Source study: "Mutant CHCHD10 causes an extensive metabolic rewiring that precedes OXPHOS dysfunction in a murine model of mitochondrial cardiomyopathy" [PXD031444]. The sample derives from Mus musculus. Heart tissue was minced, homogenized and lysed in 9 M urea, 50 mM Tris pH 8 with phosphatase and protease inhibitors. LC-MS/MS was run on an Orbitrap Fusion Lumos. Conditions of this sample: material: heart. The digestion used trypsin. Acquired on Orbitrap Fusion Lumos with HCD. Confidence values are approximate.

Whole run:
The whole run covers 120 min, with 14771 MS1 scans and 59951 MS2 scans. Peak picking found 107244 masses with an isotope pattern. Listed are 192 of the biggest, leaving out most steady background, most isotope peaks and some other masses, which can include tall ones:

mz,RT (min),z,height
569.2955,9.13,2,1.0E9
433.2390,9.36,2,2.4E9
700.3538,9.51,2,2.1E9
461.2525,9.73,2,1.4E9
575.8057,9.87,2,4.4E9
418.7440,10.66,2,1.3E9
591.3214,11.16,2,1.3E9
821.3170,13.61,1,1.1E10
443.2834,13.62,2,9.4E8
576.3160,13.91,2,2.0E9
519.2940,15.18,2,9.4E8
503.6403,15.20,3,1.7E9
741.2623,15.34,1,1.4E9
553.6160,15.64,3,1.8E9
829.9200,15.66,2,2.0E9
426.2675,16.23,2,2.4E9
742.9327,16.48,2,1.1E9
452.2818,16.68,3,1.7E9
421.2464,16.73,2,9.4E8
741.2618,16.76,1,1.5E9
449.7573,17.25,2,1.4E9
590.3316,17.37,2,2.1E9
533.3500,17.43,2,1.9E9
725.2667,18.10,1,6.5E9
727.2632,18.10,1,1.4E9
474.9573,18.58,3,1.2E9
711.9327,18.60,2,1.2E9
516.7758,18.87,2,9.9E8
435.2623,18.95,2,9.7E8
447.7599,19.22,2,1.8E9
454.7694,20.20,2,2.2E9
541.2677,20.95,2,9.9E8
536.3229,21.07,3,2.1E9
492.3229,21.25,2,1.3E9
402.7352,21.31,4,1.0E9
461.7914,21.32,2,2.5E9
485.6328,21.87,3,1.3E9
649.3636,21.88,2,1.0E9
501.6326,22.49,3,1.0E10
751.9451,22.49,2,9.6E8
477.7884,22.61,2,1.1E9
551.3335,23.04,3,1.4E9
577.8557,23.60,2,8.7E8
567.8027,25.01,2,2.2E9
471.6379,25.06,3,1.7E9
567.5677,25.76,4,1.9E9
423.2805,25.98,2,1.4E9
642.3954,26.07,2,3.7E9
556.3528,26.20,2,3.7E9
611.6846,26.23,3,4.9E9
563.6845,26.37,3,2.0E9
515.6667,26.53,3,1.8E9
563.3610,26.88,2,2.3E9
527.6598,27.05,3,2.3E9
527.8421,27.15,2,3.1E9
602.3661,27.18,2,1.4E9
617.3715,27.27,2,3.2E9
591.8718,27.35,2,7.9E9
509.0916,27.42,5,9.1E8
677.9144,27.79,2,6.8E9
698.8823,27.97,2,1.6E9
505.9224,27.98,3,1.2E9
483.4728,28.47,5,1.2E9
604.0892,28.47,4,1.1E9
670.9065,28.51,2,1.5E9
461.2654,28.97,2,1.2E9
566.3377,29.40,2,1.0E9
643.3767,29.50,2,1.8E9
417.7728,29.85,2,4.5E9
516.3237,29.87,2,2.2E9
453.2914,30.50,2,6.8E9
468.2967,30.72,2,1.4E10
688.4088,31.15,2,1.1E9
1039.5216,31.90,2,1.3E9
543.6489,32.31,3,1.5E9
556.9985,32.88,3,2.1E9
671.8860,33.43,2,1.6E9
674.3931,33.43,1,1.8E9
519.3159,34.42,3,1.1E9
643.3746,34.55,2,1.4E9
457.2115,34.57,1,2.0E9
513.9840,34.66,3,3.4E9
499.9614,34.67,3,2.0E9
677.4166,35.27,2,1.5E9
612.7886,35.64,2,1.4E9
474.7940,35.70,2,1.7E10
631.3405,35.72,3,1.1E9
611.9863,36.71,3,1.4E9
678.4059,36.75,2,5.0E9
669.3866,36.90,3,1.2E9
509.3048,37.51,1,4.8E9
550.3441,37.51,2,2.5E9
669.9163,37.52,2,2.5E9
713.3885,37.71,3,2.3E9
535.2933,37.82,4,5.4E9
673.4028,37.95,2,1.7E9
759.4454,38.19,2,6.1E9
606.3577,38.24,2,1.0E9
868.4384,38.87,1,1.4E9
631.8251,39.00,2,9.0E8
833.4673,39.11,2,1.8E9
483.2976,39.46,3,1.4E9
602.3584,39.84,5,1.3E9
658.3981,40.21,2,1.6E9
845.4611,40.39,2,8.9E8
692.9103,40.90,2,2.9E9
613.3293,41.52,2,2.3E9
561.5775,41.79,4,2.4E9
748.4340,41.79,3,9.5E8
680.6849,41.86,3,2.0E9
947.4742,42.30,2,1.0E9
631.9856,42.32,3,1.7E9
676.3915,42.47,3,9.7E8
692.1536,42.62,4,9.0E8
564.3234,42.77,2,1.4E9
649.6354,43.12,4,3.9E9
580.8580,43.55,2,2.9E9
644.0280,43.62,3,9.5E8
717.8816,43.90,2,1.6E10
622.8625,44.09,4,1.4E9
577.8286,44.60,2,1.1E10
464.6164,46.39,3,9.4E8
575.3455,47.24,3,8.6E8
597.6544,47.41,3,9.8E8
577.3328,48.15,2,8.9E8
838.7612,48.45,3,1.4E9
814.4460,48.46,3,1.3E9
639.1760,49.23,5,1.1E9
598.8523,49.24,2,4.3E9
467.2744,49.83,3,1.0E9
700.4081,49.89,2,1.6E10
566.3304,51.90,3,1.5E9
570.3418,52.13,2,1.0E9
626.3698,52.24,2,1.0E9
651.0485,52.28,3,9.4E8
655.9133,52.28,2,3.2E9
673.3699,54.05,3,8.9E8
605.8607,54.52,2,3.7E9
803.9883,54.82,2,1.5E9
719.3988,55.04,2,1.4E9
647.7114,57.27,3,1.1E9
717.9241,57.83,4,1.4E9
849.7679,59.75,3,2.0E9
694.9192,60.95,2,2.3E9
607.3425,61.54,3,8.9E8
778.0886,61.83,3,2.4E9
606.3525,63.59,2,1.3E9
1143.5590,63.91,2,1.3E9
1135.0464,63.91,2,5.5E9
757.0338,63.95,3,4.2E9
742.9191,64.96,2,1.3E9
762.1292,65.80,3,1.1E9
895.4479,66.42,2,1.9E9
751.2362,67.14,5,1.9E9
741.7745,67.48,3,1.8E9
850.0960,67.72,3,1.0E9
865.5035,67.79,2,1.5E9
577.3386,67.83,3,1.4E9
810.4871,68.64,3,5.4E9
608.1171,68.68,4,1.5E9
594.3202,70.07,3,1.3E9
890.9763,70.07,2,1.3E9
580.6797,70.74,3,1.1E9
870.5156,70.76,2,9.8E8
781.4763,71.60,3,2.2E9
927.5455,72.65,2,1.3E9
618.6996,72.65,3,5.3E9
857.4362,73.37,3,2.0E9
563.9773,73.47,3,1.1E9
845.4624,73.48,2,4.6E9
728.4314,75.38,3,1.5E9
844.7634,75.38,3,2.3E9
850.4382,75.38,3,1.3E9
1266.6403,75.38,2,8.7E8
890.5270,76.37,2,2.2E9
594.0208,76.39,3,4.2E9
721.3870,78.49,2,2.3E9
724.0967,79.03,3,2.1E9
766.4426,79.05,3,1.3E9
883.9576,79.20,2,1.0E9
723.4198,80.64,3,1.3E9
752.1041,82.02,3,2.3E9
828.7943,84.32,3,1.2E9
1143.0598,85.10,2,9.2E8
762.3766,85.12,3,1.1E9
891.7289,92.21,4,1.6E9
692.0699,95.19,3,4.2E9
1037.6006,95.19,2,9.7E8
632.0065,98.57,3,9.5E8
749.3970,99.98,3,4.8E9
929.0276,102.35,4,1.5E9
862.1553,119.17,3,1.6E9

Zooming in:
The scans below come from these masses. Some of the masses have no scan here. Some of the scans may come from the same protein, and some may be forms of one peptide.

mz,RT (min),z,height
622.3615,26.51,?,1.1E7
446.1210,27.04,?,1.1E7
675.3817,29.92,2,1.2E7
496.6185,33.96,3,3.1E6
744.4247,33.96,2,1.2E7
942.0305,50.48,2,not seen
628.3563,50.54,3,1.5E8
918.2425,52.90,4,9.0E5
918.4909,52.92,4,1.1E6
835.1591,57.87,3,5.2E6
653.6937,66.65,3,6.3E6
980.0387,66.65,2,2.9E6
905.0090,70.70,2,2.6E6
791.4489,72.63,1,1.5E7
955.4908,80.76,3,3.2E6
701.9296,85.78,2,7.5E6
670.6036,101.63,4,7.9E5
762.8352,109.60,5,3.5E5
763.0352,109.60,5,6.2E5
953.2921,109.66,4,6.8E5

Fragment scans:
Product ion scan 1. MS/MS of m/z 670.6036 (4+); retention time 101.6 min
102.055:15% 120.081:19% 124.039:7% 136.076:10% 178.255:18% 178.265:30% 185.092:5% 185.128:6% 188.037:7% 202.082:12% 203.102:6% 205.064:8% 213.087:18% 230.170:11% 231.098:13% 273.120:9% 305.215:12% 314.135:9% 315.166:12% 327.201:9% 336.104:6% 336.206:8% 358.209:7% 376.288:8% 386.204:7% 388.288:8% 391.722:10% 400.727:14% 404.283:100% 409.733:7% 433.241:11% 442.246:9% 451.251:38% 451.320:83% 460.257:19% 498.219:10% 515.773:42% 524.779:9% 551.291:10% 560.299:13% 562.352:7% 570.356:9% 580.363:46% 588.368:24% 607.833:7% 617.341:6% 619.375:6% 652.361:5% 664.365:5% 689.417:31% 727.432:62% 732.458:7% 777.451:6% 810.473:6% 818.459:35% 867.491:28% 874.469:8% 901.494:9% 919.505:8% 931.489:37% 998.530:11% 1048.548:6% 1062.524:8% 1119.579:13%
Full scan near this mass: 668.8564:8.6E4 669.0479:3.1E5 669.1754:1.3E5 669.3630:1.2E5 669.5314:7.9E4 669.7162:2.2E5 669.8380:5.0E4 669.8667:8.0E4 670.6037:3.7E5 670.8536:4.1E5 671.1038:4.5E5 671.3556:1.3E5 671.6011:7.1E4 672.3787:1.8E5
Interpretation: [TMTpro]-VPSTETEALASNLMGM[Oxidation]FEK[TMTpro]
Estimated probability: 99%
Close rivals: none found
Protein: Rab GDP dissociation inhibitor alpha (Gdi1, P50396)
Peak identities:
102.06: imm(E)
120.08: imm(F)
185.09: int. PS
185.13: int. AL
202.08: int. SN
203.10: int. TE-CO
205.06: int. GM[Oxidation]
213.09: int. TE-H2O
231.10: int. TE
273.12: int. ASN
305.22: intact tag
315.17: int. SNL
336.10: int. MGM[Oxidation]
376.29: a1+
386.20: int. LASN
404.28: b1+
451.32: y1+
562.35: y2-H2O+
570.36: b3-H2O+
580.36: y2+
588.37: b3+
689.42: b4+
727.43: y3+
810.47: y4-CH4SO+
818.46: b5+
867.49: y5-CH4SO+
874.47: y4+
901.49: b6-H2O+
919.51: b6+
931.49: y5+
998.53: y6-CH4SO+
1048.55: b7+
1062.52: y6+
1119.58: b8+

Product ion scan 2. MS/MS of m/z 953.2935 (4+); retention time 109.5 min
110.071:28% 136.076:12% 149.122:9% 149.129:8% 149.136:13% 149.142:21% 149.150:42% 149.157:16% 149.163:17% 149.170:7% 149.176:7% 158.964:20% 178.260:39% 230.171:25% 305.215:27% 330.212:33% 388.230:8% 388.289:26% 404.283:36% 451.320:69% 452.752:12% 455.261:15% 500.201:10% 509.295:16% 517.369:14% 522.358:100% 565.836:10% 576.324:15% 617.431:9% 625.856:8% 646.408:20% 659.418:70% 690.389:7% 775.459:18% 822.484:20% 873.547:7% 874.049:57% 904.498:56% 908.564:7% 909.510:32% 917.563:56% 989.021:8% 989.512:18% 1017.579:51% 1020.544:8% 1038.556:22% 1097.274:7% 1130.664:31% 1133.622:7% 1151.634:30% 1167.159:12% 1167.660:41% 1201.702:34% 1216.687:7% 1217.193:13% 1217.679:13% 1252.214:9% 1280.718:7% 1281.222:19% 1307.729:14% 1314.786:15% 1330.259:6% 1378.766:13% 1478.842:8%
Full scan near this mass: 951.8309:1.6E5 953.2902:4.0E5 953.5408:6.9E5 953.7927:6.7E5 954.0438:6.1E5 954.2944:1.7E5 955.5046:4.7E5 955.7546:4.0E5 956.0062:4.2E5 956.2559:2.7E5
Interpretation: [TMTpro]-VLEEELLALK[TMTpro]SPSAEDVAGVLESYHAK[TMTpro]
Estimated probability: 99%
Close rivals: none found
Protein: 3-hydroxyisobutyryl-CoA hydrolase, mitochondrial (Hibch, Q8QZS1)
Peak identities:
110.07: imm(H)
136.08: imm(Y)
305.22: intact tag
330.21: y3++
404.28: b1+
451.32: y1+
455.26: y5++
500.20: int. PSAED
517.37: b2+
522.36: y2+
576.32: y7++
617.43: int. ALK[TMTpro]
625.86: y8++
646.41: b3+
659.42: y3+
775.46: b4+
822.48: y4+
874.05: b10++
904.50: b5+
908.56: b11-H2O++
909.51: y5+
917.56: b11++
989.02: y16++
1017.58: b6+
1020.54: y6-H2O+
1038.56: y6+
1130.66: b7+
1133.62: y7-H2O+
1151.63: y7+
1167.16: b16++
1201.70: b8+
1216.69: b17++
1217.19: b17++ iso1
1252.21: b18++
1280.72: b19++
1281.22: b19++ iso1
1307.73: y9+
1314.79: b9+
1330.26: b20++
1378.77: y10+

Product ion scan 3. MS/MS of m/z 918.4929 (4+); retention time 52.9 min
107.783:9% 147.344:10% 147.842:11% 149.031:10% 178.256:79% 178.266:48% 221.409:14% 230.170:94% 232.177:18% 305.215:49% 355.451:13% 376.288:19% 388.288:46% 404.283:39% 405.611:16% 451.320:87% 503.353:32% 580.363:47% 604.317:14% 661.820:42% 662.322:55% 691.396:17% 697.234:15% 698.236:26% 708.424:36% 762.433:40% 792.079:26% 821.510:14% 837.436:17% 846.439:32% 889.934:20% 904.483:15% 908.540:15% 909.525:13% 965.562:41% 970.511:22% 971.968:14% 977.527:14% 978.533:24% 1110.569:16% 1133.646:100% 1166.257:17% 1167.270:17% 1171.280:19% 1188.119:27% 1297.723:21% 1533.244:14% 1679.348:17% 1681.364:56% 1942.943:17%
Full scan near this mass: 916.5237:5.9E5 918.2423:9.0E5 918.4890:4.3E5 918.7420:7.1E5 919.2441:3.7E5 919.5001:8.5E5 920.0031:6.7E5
Interpretation: [TMTpro]-VVGSDRC[Carbamidomethyl]EDITQNYK[TMTpro]YPAGSLQEK[TMTpro] isolated at M+1
Estimated probability: 95%
Close rivals: none found
Protein: Protein 4.2 (Epb42, P49222)
Peak identities:
305.22: intact tag
376.29: a1+
404.28: b1+
451.32: y1+
503.35: b2+
580.36: y2+
661.82: b9++
662.32: b9++ iso1
691.40: y3-NH3+
708.42: y3+
762.43: b5+
792.08: b15+++
821.51: y4+
846.44: b16+++
889.93: b13++
908.54: y5+
965.56: y6+
1133.65: y8+

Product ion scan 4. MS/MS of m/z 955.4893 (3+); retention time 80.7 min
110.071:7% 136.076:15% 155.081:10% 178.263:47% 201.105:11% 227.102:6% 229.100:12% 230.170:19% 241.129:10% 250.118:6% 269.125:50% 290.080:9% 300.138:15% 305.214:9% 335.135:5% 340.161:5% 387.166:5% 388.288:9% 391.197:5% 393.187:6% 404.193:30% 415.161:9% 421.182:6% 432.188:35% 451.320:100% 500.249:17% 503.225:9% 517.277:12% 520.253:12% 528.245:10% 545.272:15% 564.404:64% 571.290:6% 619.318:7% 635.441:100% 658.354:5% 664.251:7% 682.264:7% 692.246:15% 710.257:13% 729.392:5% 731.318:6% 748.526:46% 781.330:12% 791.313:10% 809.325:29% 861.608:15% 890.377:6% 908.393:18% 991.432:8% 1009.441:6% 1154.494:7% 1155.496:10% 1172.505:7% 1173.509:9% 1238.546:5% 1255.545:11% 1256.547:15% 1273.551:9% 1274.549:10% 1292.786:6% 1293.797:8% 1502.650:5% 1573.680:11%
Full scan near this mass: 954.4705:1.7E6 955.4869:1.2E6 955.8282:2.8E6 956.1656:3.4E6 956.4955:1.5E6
Interpretation: EC[Carbamidomethyl]PEGHVVTYTPMAPGNYLIAIK[TMTpro]
Estimated probability: 99%
Close rivals: none found
Protein: Filamin-C (Flnc, Q8VHX6)
Peak identities:
110.07: imm(H)
136.08: imm(Y)
155.08: int. PG
201.11: int. PM-CO
227.10: int. PE
229.10: int. PM
269.13: int. PGN
290.08: b2+
300.14: int. PMA
305.21: intact tag
335.14: int. GNY
340.16: int. APGN
391.20: int. NYL
421.18: int. PEGH
432.19: int. PGNY
451.32: y1+
520.25: int. PEGHV
545.27: int. PGNYL
564.40: y2+
619.32: int. PEGHVV
635.44: y3+
658.35: int. PGNYLI
682.26: a6+
692.25: b6-H2O+
710.26: b6+
748.53: y4+
781.33: a7+
791.31: b7-H2O+
809.33: b7+
861.61: y5+
890.38: b8-H2O+
908.39: b8+
991.43: b9-H2O+
1009.44: b9+
1154.49: b10-H2O+
1172.51: b10+
1173.51: b10+ iso1
1255.55: b11-H2O+
1256.55: b11-H2O+ iso1
1273.55: b11+
1274.55: b11+ iso1
1292.79: y9+
1293.80: y9+ iso1

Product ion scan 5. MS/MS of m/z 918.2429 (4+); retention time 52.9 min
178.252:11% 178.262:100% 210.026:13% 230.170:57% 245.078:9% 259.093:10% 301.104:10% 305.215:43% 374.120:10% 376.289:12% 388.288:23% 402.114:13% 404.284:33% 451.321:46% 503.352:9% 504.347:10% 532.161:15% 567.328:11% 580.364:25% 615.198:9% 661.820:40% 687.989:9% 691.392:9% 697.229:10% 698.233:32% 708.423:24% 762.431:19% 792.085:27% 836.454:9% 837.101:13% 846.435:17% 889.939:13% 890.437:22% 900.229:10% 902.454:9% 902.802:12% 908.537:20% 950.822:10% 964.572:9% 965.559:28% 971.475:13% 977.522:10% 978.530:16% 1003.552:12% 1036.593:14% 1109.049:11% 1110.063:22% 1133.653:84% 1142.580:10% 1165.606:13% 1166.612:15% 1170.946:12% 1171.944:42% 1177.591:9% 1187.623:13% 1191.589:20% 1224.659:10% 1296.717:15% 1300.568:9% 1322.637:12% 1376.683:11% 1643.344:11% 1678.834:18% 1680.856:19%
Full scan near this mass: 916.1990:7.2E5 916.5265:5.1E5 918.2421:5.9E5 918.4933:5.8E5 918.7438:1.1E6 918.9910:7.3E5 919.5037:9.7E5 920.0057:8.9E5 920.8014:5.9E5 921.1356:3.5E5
Interpretation: [TMTpro]-VVGSDRC[Carbamidomethyl]EDITQNYK[TMTpro]YPAGSLQEK[TMTpro]
Estimated probability: 99%
Close rivals: none found
Protein: Protein 4.2 (Epb42, P49222)
Peak identities:
245.08: int. ED
305.22: intact tag
376.29: a1+
404.28: b1+
451.32: y1+
503.35: b2+
567.33: y8++
580.36: y2+
661.82: b9++
691.39: y3-NH3+
708.42: y3+
762.43: b5+
792.09: b15+++
846.44: b16+++
889.94: b13++
890.44: b13++ iso1
908.54: y5+
965.56: y6+
971.48: b14++
1036.59: y7+
1133.65: y8+
1187.62: b15++
1296.72: y9+
1322.64: b9+

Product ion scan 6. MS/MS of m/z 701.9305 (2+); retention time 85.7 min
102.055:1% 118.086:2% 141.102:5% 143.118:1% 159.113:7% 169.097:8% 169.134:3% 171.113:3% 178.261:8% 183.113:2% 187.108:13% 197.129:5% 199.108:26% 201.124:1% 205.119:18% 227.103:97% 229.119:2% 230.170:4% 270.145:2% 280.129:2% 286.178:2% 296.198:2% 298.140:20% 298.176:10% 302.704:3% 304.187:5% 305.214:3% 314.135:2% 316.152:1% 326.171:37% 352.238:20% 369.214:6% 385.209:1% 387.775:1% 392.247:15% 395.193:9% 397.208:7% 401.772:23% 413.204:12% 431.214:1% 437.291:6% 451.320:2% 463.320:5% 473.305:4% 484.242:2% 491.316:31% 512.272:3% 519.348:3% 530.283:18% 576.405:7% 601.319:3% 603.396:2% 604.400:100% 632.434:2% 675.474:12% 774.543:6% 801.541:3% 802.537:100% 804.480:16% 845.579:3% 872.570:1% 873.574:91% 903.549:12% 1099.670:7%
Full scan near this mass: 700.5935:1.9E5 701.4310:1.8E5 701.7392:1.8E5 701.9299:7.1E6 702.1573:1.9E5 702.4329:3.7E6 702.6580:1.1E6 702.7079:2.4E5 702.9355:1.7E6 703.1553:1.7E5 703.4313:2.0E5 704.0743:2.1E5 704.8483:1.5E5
Interpretation: [TMTpro]-SVLVVAPEVSV
Estimated probability: 99%
Close rivals: none found
Protein: Protein 4.2 (Epb42, P49222)
Peak identities:
102.06: imm(E)
118.09: y1+
141.10: int. AP-CO
143.12: int. VA-CO
169.10: int. AP
171.11: int. VA
187.11: y2-H2O+
199.11: int. PE-CO
201.12: int. EV-CO
205.12: y2+
227.10: int. PE
229.12: int. EV
280.13: int. APE-H2O
286.18: y3-H2O+
298.14: int. APE
304.19: y3+
305.21: intact tag
316.15: int. EVS
326.17: int. PEV
392.25: b1+
397.21: int. VAPE
413.20: int. PEVS
463.32: a2+
473.31: b2-H2O+
491.32: b2+
512.27: y5-H2O+
530.28: y5+
576.41: a3+
601.32: y6+
604.40: b3+
774.54: a5+
802.54: b5+
845.58: a6+
873.57: b6+
1099.67: b8+

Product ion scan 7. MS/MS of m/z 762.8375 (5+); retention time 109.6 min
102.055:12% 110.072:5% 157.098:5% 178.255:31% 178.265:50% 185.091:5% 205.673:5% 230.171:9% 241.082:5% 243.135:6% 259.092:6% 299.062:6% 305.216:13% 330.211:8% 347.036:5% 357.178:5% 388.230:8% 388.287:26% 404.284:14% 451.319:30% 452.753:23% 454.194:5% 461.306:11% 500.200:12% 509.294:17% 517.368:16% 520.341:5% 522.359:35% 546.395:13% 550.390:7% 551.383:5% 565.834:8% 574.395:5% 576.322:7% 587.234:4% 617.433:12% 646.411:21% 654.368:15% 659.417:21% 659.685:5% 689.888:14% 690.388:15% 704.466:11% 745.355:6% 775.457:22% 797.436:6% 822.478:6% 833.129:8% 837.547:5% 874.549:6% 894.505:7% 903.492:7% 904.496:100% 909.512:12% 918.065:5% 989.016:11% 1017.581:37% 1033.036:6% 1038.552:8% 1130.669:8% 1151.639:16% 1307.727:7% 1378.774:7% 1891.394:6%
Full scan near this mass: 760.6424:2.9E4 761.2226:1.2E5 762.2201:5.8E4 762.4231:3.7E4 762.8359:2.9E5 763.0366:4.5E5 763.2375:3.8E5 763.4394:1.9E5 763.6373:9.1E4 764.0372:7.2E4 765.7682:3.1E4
Same neutral mass as scan 2, at another charge and at about the same time. Recurring here: scan 2's y4+, y5+, y6+, y7+, y7++, y9+, y10+ and y16++.
Interpretation: [TMTpro]-VLEEELLALK[TMTpro]SPSAEDVAGVLESYHAK[TMTpro]
Estimated probability: 99%
Close rivals: none found
Protein: 3-hydroxyisobutyryl-CoA hydrolase, mitochondrial (Hibch, Q8QZS1)
Peak identities:
102.06: imm(E)
110.07: imm(H)
157.10: int. GV
185.09: int. SP
241.08: int. EE-H2O
243.14: int. LE
259.09: int. EE
305.22: intact tag
330.21: y3++
404.28: b1+
451.32: y1+
500.20: int. PSAED
517.37: b2+
520.34: int. K[TMTpro]S
522.36: y2+
546.40: int. LK[TMTpro]
576.32: y7++
617.43: int. ALK[TMTpro]
646.41: b3+
654.37: y9++
659.42: y3+
659.69: y16+++
689.89: y10++
690.39: y10++ iso1
704.47: int. ALK[TMTpro]S
775.46: b4+
822.48: y4+
904.50: b5+
909.51: y5+
989.02: y16++
1017.58: b6+
1038.55: y6+
1130.67: b7+
1151.64: y7+
1307.73: y9+
1378.77: y10+

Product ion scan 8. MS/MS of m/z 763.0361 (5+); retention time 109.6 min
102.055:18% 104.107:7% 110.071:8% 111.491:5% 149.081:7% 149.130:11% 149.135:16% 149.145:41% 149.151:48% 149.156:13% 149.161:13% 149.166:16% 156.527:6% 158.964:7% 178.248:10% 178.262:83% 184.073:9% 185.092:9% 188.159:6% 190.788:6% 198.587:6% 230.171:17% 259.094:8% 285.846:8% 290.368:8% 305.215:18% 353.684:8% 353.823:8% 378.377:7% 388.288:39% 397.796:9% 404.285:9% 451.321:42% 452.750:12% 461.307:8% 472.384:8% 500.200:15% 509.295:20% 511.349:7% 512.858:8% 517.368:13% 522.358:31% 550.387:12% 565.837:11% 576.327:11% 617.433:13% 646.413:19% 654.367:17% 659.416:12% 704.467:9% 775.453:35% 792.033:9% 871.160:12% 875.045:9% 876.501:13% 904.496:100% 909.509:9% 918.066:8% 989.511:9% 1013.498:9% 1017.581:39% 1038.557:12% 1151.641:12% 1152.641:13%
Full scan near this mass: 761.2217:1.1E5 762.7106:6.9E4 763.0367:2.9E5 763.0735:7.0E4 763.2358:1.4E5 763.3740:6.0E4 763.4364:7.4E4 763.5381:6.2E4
Interpretation: [TMTpro]-VLEEELLALK[TMTpro]SPSAEDVAGVLESYHAK[TMTpro] isolated at M+1
Estimated probability: 99%
Close rivals: none found
Protein: 3-hydroxyisobutyryl-CoA hydrolase, mitochondrial (Hibch, Q8QZS1)
Peak identities:
102.06: imm(E)
110.07: imm(H)
305.22: intact tag
404.29: b1+
451.32: y1+
500.20: int. PSAED
517.37: b2+
522.36: y2+
576.33: y7++
617.43: int. ALK[TMTpro]
646.41: b3+
654.37: y9++
659.42: y3+
704.47: int. ALK[TMTpro]S
775.45: b4+
876.50: a5+
904.50: b5+
909.51: y5+
1017.58: b6+
1038.56: y6+
1151.64: y7+
1152.64: y7+ iso1

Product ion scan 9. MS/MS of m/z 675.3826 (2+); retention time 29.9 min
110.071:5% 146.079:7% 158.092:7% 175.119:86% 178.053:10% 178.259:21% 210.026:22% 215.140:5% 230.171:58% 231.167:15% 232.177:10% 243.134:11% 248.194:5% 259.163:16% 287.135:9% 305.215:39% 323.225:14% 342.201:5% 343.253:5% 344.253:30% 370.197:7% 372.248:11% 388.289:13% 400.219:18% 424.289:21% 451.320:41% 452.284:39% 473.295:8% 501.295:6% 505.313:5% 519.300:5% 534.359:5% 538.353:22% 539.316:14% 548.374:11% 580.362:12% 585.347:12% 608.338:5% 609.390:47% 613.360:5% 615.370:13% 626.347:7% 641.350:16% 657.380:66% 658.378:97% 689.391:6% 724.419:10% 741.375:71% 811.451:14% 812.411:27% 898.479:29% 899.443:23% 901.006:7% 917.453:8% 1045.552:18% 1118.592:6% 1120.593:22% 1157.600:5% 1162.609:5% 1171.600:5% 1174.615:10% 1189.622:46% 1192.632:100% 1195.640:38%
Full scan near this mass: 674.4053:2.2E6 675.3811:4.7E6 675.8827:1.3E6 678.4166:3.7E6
Interpretation: [TMTpro]-FSSDASK[TMTpro]
Estimated probability: 99%
Close rivals: none found
Protein: Filamin-C (Flnc, Q8VHX6)
Peak identities:
305.22: intact tag
424.29: a1+
451.32: y1+
452.28: b1+
538.35: y2+
539.32: b2+
608.34: b3-H2O+
609.39: y3+
626.35: b3+
724.42: y4+
741.38: b4+
811.45: y5+
812.41: b5+
898.48: y6+
899.44: b6+

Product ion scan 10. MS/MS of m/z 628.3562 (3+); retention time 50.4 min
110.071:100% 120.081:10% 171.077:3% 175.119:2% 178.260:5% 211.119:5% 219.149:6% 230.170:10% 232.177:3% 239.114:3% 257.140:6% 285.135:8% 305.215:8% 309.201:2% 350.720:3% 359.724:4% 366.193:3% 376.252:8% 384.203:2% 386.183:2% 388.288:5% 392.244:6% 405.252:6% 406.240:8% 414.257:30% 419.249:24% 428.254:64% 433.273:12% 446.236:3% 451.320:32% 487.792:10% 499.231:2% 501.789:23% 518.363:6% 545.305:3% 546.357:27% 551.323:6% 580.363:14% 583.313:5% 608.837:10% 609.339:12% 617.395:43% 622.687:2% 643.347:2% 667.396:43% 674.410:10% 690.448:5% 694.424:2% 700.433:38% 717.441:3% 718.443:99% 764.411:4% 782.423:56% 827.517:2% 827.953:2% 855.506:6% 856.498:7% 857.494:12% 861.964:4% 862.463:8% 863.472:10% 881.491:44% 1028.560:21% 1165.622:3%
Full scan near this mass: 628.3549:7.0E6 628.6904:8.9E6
Interpretation: [TMTpro]-AGIATHFVDSEK[TMTpro]
Estimated probability: 99%
Close rivals: none found
Protein: 3-hydroxyisobutyryl-CoA hydrolase, mitochondrial (Hibch, Q8QZS1)
Peak identities:
110.07: imm(H)
120.08: imm(F)
211.12: int. TH-CO
239.11: int. TH
257.14: int. HF-CO
285.14: int. HF
305.22: intact tag
376.25: b1+
384.20: int. HFV
386.18: int. THF
419.25: b6-H2O++
428.25: b6++
433.27: b2+
451.32: y1+
499.23: int. HFVD
501.79: b7++
518.36: a3+
546.36: b3+
551.32: b8++
580.36: y2+
583.31: y7++
608.84: b9++
609.34: b9++ iso1
617.40: b4+
643.35: b10-H2O++
667.40: y3+
690.45: a5+
700.43: b5-H2O+
718.44: b5+
764.41: y4-H2O+
782.42: y4+
855.51: b6+
881.49: y5+
1028.56: y6+
1165.62: y7+

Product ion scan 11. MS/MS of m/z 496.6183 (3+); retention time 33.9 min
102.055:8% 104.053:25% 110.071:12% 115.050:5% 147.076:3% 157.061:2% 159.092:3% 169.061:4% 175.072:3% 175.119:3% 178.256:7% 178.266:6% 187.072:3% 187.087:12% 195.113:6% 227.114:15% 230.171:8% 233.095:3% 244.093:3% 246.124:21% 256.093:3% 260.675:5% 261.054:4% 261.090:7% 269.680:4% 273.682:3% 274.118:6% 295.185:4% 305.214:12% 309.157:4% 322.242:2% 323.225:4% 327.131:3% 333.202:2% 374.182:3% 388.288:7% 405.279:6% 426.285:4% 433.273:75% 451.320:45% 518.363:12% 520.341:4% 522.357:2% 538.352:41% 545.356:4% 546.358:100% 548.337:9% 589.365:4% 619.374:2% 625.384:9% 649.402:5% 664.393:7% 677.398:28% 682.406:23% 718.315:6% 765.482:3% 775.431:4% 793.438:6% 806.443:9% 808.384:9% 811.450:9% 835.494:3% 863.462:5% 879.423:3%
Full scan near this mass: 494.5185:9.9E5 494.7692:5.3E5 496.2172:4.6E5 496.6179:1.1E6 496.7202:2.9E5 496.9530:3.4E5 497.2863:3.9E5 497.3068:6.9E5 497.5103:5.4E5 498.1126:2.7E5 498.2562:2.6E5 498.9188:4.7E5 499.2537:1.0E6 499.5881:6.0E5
Interpretation: [TMTpro]-QLMEGSSK[TMTpro]
Estimated probability: 99%
Close rivals: none found
Protein: 3-hydroxyisobutyryl-CoA hydrolase, mitochondrial (Hibch, Q8QZS1)
Peak identities:
102.06: imm(E)
104.05: imm(M)
147.08: int. SS-CO
157.06: int. SS-H2O
169.06: int. EG-H2O
175.07: int. SS
187.07: int. EG
233.10: int. ME-CO
260.68: y2-H2O++
261.09: int. ME
269.68: y2++
305.21: intact tag
405.28: a1+
433.27: b1+
451.32: y1+
518.36: a2+
520.34: y2-H2O+
538.35: y2+
546.36: b2+
625.38: y3+
649.40: a3+
664.39: y4-H2O+
677.40: b3+
682.41: y4+
793.44: y5-H2O+
806.44: b4+
811.45: y5+
863.46: b5+

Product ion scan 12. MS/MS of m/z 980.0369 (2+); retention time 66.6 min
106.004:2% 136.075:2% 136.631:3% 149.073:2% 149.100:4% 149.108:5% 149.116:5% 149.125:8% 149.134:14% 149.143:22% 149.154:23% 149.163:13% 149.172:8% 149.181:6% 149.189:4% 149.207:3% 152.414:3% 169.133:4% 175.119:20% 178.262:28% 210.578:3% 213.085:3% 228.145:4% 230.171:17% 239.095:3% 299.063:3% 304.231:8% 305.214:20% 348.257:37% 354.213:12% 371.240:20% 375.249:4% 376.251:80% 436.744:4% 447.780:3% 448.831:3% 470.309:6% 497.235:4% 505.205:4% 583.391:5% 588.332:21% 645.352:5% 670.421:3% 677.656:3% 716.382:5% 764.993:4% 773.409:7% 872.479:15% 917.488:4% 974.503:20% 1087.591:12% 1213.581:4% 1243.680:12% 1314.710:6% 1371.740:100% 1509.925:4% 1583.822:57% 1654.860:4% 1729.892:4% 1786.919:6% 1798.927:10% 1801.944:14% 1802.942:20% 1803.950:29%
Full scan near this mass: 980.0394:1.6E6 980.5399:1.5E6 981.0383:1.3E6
Interpretation: [TMTpro]-APN[Deamidated]GAGVLGSC[Carbamidomethyl]SLVPVR
Estimated probability: 99%
Close rivals: none found
Protein: Protein 4.2 (Epb42, P49222)
Peak identities:
175.12: y1+
213.09: int. PN[Deamidated]
305.21: intact tag
348.26: a1+
354.21: y3-NH3+
371.24: y3+
376.25: b1+
470.31: y4+
497.24: int. PN[Deamidated]GAGV
583.39: y5+
588.33: b3+
645.35: b4+
670.42: y6+
716.38: b5+
773.41: b6+
872.48: b7+
917.49: y8+
974.50: y9+
1087.59: y10+
1243.68: y12+
1314.71: y13+
1371.74: y14+
1583.82: y16+

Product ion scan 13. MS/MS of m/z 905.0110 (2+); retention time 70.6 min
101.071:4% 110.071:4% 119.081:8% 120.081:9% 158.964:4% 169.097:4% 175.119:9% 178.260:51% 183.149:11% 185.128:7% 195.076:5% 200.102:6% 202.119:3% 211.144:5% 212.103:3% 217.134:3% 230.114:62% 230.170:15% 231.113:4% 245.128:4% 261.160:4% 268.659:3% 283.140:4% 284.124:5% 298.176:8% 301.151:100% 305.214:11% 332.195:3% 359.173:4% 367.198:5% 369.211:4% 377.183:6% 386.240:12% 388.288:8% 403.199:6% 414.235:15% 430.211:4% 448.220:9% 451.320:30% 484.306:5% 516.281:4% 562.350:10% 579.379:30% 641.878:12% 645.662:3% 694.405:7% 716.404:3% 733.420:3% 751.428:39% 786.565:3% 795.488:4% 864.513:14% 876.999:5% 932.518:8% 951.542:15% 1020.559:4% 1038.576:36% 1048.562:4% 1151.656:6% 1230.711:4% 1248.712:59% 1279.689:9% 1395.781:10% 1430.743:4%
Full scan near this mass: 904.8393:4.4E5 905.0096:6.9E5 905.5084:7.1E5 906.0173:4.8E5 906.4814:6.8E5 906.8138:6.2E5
Interpretation: TQAIFPISSLGDQK[TMTpro]
Estimated probability: 99%
Close rivals: none found
Protein: Protein 4.2 (Epb42, P49222)
Peak identities:
101.07: imm(Q)
120.08: imm(F)
183.15: int. PI-CO
185.13: int. AI
200.10: int. QA
202.12: a2+
211.14: int. PI
212.10: b2-H2O+
217.13: int. FP-CO
230.11: b2+
245.13: int. FP
261.16: int. IF
283.14: b3-H2O+
284.12: b3-NH3+
298.18: int. PIS
301.15: b3+
305.21: intact tag
332.20: int. AIF
386.24: a4+
414.24: b4+
451.32: y1+
562.35: y2-NH3+
579.38: y2+
694.41: y3+
733.42: y4-H2O+
751.43: y4+
864.51: y5+
951.54: y6+
1020.56: y7-H2O+
1038.58: y7+
1151.66: y8+
1230.71: y9-H2O+
1248.71: y9+
1395.78: y10+

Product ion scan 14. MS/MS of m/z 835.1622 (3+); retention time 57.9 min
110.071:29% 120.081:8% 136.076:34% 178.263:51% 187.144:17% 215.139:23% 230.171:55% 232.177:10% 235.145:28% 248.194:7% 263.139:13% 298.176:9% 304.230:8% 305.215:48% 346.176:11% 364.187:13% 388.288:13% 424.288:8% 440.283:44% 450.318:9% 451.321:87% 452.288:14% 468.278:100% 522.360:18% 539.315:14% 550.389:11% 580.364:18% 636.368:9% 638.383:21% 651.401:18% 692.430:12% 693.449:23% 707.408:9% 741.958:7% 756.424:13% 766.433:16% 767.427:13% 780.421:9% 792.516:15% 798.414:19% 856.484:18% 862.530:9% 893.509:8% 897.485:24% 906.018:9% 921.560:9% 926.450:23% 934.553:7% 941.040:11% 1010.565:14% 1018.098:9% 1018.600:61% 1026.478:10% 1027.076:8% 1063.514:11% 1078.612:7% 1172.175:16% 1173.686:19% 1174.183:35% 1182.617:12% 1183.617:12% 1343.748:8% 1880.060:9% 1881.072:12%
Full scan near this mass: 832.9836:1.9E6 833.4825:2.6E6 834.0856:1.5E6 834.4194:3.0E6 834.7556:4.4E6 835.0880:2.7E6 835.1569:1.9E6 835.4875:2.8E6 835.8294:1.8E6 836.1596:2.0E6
Interpretation: [TMTpro]-YPAGSLQEK[TMTpro]EVLEK[TMTpro]
Estimated probability: 99%
Close rivals: none found
Protein: Protein 4.2 (Epb42, P49222)
Peak identities:
136.08: imm(Y)
305.22: intact tag
440.28: a1+
451.32: y1+
468.28: b1+
580.36: y2+
636.37: b3+
693.45: y3+
741.96: y7++
780.42: b5+
792.52: y4+
856.48: b10++
862.53: y9++
893.51: b6+
906.02: b11++
921.56: y5+
934.55: y11++
1018.60: y13++
1027.08: b13++
Probable second peptide in the scan: [TMTpro]-FSVC[Carbamidomethyl]VLGDQQHC[Carbamidomethyl]DEAK[TMTpro] (3+, m/z 834.42): y2+ 522.36, b2+ 539.32, b3+ 638.38, y3+ 651.40, y4+ 766.43, b4+ 798.41, b5+ 897.49, b6+ 1010.57, y6+ 1063.51, b8+ 1182.62

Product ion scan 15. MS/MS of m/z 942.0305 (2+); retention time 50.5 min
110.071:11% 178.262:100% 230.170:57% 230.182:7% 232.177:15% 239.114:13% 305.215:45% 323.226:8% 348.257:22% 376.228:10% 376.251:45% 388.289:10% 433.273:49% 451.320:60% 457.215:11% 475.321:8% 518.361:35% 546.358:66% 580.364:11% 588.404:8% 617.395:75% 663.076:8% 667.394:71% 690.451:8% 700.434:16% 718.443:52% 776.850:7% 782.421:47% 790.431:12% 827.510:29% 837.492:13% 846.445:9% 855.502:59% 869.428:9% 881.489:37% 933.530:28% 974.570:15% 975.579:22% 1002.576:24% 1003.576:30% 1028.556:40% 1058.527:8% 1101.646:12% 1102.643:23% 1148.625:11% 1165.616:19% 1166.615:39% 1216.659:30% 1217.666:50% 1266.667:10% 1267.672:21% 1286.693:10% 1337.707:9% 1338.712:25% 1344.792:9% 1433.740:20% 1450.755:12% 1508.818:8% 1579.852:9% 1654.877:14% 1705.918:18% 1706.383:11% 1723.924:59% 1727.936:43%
Same neutral mass as scan 10, in a different charge state and at about the same time. Recurring here: scan 10's b6+, y1+, y2+, y3+, y4+, y5+, y6+ and y7+.
Interpretation: [TMTpro]-AGIATHFVDSEK[TMTpro]
Estimated probability: 99%
Close rivals: none found
Protein: 3-hydroxyisobutyryl-CoA hydrolase, mitochondrial (Hibch, Q8QZS1)
Peak identities:
110.07: imm(H)
239.11: int. TH
305.22: intact tag
348.26: a1+
376.25: b1+
433.27: b2+
451.32: y1+
518.36: a3+
546.36: b3+
580.36: y2+
617.40: b4+
667.39: y3+
690.45: a5+
700.43: b5-H2O+
718.44: b5+
782.42: y4+
827.51: a6+
837.49: b6-H2O+
855.50: b6+
881.49: y5+
974.57: a7+
1002.58: b7+
1028.56: y6+
1101.65: b8+
1165.62: y7+
1216.66: b9+
1266.67: y8+
1337.71: y9+

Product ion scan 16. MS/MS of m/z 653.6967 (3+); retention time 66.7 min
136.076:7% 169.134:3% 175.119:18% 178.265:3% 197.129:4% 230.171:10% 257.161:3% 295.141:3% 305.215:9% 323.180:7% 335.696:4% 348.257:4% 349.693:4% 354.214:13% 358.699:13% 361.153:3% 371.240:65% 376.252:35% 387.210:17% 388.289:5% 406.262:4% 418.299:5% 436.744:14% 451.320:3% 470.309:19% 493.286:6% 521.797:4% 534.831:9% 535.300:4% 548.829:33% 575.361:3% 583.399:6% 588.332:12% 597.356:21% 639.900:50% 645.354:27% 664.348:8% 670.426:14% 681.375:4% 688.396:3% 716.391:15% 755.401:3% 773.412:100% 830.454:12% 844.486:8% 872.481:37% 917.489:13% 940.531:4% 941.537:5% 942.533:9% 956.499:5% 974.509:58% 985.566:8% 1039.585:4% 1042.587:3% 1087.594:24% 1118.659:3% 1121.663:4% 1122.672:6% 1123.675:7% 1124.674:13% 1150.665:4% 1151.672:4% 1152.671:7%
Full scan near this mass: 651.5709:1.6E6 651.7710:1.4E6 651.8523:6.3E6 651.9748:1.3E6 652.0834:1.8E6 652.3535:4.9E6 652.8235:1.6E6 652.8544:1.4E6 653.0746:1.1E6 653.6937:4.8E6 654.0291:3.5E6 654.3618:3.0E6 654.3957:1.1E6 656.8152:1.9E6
Same neutral mass as scan 12, in a different charge state and at about the same time. Recurring here: that scan's y1+, y3+, y4+, y5+, y6+, y8+, y9+ and y10+.
Interpretation: [TMTpro]-APN[Deamidated]GAGVLGSC[Carbamidomethyl]SLVPVR
Estimated probability: 95%
Close rivals: none found
Protein: Protein 4.2 (Epb42, P49222)
Peak identities:
169.13: int. VP-CO
175.12: y1+
197.13: int. VP
257.16: y2-NH3+
305.22: intact tag
348.26: a1+
354.21: y3-NH3+
361.15: int. C[Carbamidomethyl]SL
371.24: y3+
376.25: b1+
470.31: y4+
535.30: y10-H2O++
583.40: y5+
588.33: b3+
645.35: b4+
670.43: y6+
688.40: a5+
716.39: b5+
755.40: b6-H2O+
773.41: b6+
830.45: y7+
844.49: a7+
872.48: b7+
917.49: y8+
956.50: y9-H2O+
974.51: y9+
985.57: b8+
1042.59: b9+
1087.59: y10+

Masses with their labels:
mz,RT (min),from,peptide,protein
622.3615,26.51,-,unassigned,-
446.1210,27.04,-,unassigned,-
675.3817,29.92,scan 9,[TMTpro]-FSSDASK[TMTpro],Flnc
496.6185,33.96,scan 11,[TMTpro]-QLMEGSSK[TMTpro],Hibch
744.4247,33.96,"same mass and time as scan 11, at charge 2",[TMTpro]-QLMEGSSK[TMTpro],Hibch
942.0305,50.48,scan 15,[TMTpro]-AGIATHFVDSEK[TMTpro],Hibch
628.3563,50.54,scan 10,[TMTpro]-AGIATHFVDSEK[TMTpro],Hibch
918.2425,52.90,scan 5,[TMTpro]-VVGSDRC[Carbamidomethyl]EDITQNYK[TMTpro]YPAGSLQEK[TMTpro],Epb42
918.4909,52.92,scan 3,[TMTpro]-VVGSDRC[Carbamidomethyl]EDITQNYK[TMTpro]YPAGSLQEK[TMTpro] isolated at M+1,Epb42
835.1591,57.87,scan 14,[TMTpro]-YPAGSLQEK[TMTpro]EVLEK[TMTpro],Epb42
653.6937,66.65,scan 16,[TMTpro]-APN[Deamidated]GAGVLGSC[Carbamidomethyl]SLVPVR,Epb42
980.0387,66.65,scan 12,[TMTpro]-APN[Deamidated]GAGVLGSC[Carbamidomethyl]SLVPVR,Epb42
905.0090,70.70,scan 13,TQAIFPISSLGDQK[TMTpro],Epb42
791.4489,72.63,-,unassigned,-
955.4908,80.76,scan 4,EC[Carbamidomethyl]PEGHVVTYTPMAPGNYLIAIK[TMTpro],Flnc
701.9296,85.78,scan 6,[TMTpro]-SVLVVAPEVSV,Epb42
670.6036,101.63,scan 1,[TMTpro]-VPSTETEALASNLMGM[Oxidation]FEK[TMTpro],Gdi1
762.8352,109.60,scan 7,[TMTpro]-VLEEELLALK[TMTpro]SPSAEDVAGVLESYHAK[TMTpro],Hibch
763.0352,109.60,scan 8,[TMTpro]-VLEEELLALK[TMTpro]SPSAEDVAGVLESYHAK[TMTpro] isolated at M+1,Hibch
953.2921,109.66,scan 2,[TMTpro]-VLEEELLALK[TMTpro]SPSAEDVAGVLESYHAK[TMTpro],Hibch

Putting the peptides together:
- Scans 2, 7, 8, 10, 11 and 15: 3 peptides of 3-hydroxyisobutyryl-CoA hydrolase, mitochondrial (Hibch, Q8QZS1). These scans cover residues 209-220, 223-249 and 312-319 of its 385 residues.
- Scans 3, 5, 6, 12, 13, 14 and 16: 5 peptides of Protein 4.2 (Epb42, P49222). These scans cover residues 75-88, 353-369, 422-450 and 681-691 of its 691 residues.
- Scans 4 and 9: 2 peptides of Filamin-C (Flnc, Q8VHX6). These scans cover residues 2555-2577 and 2632-2638 of its 2726 residues.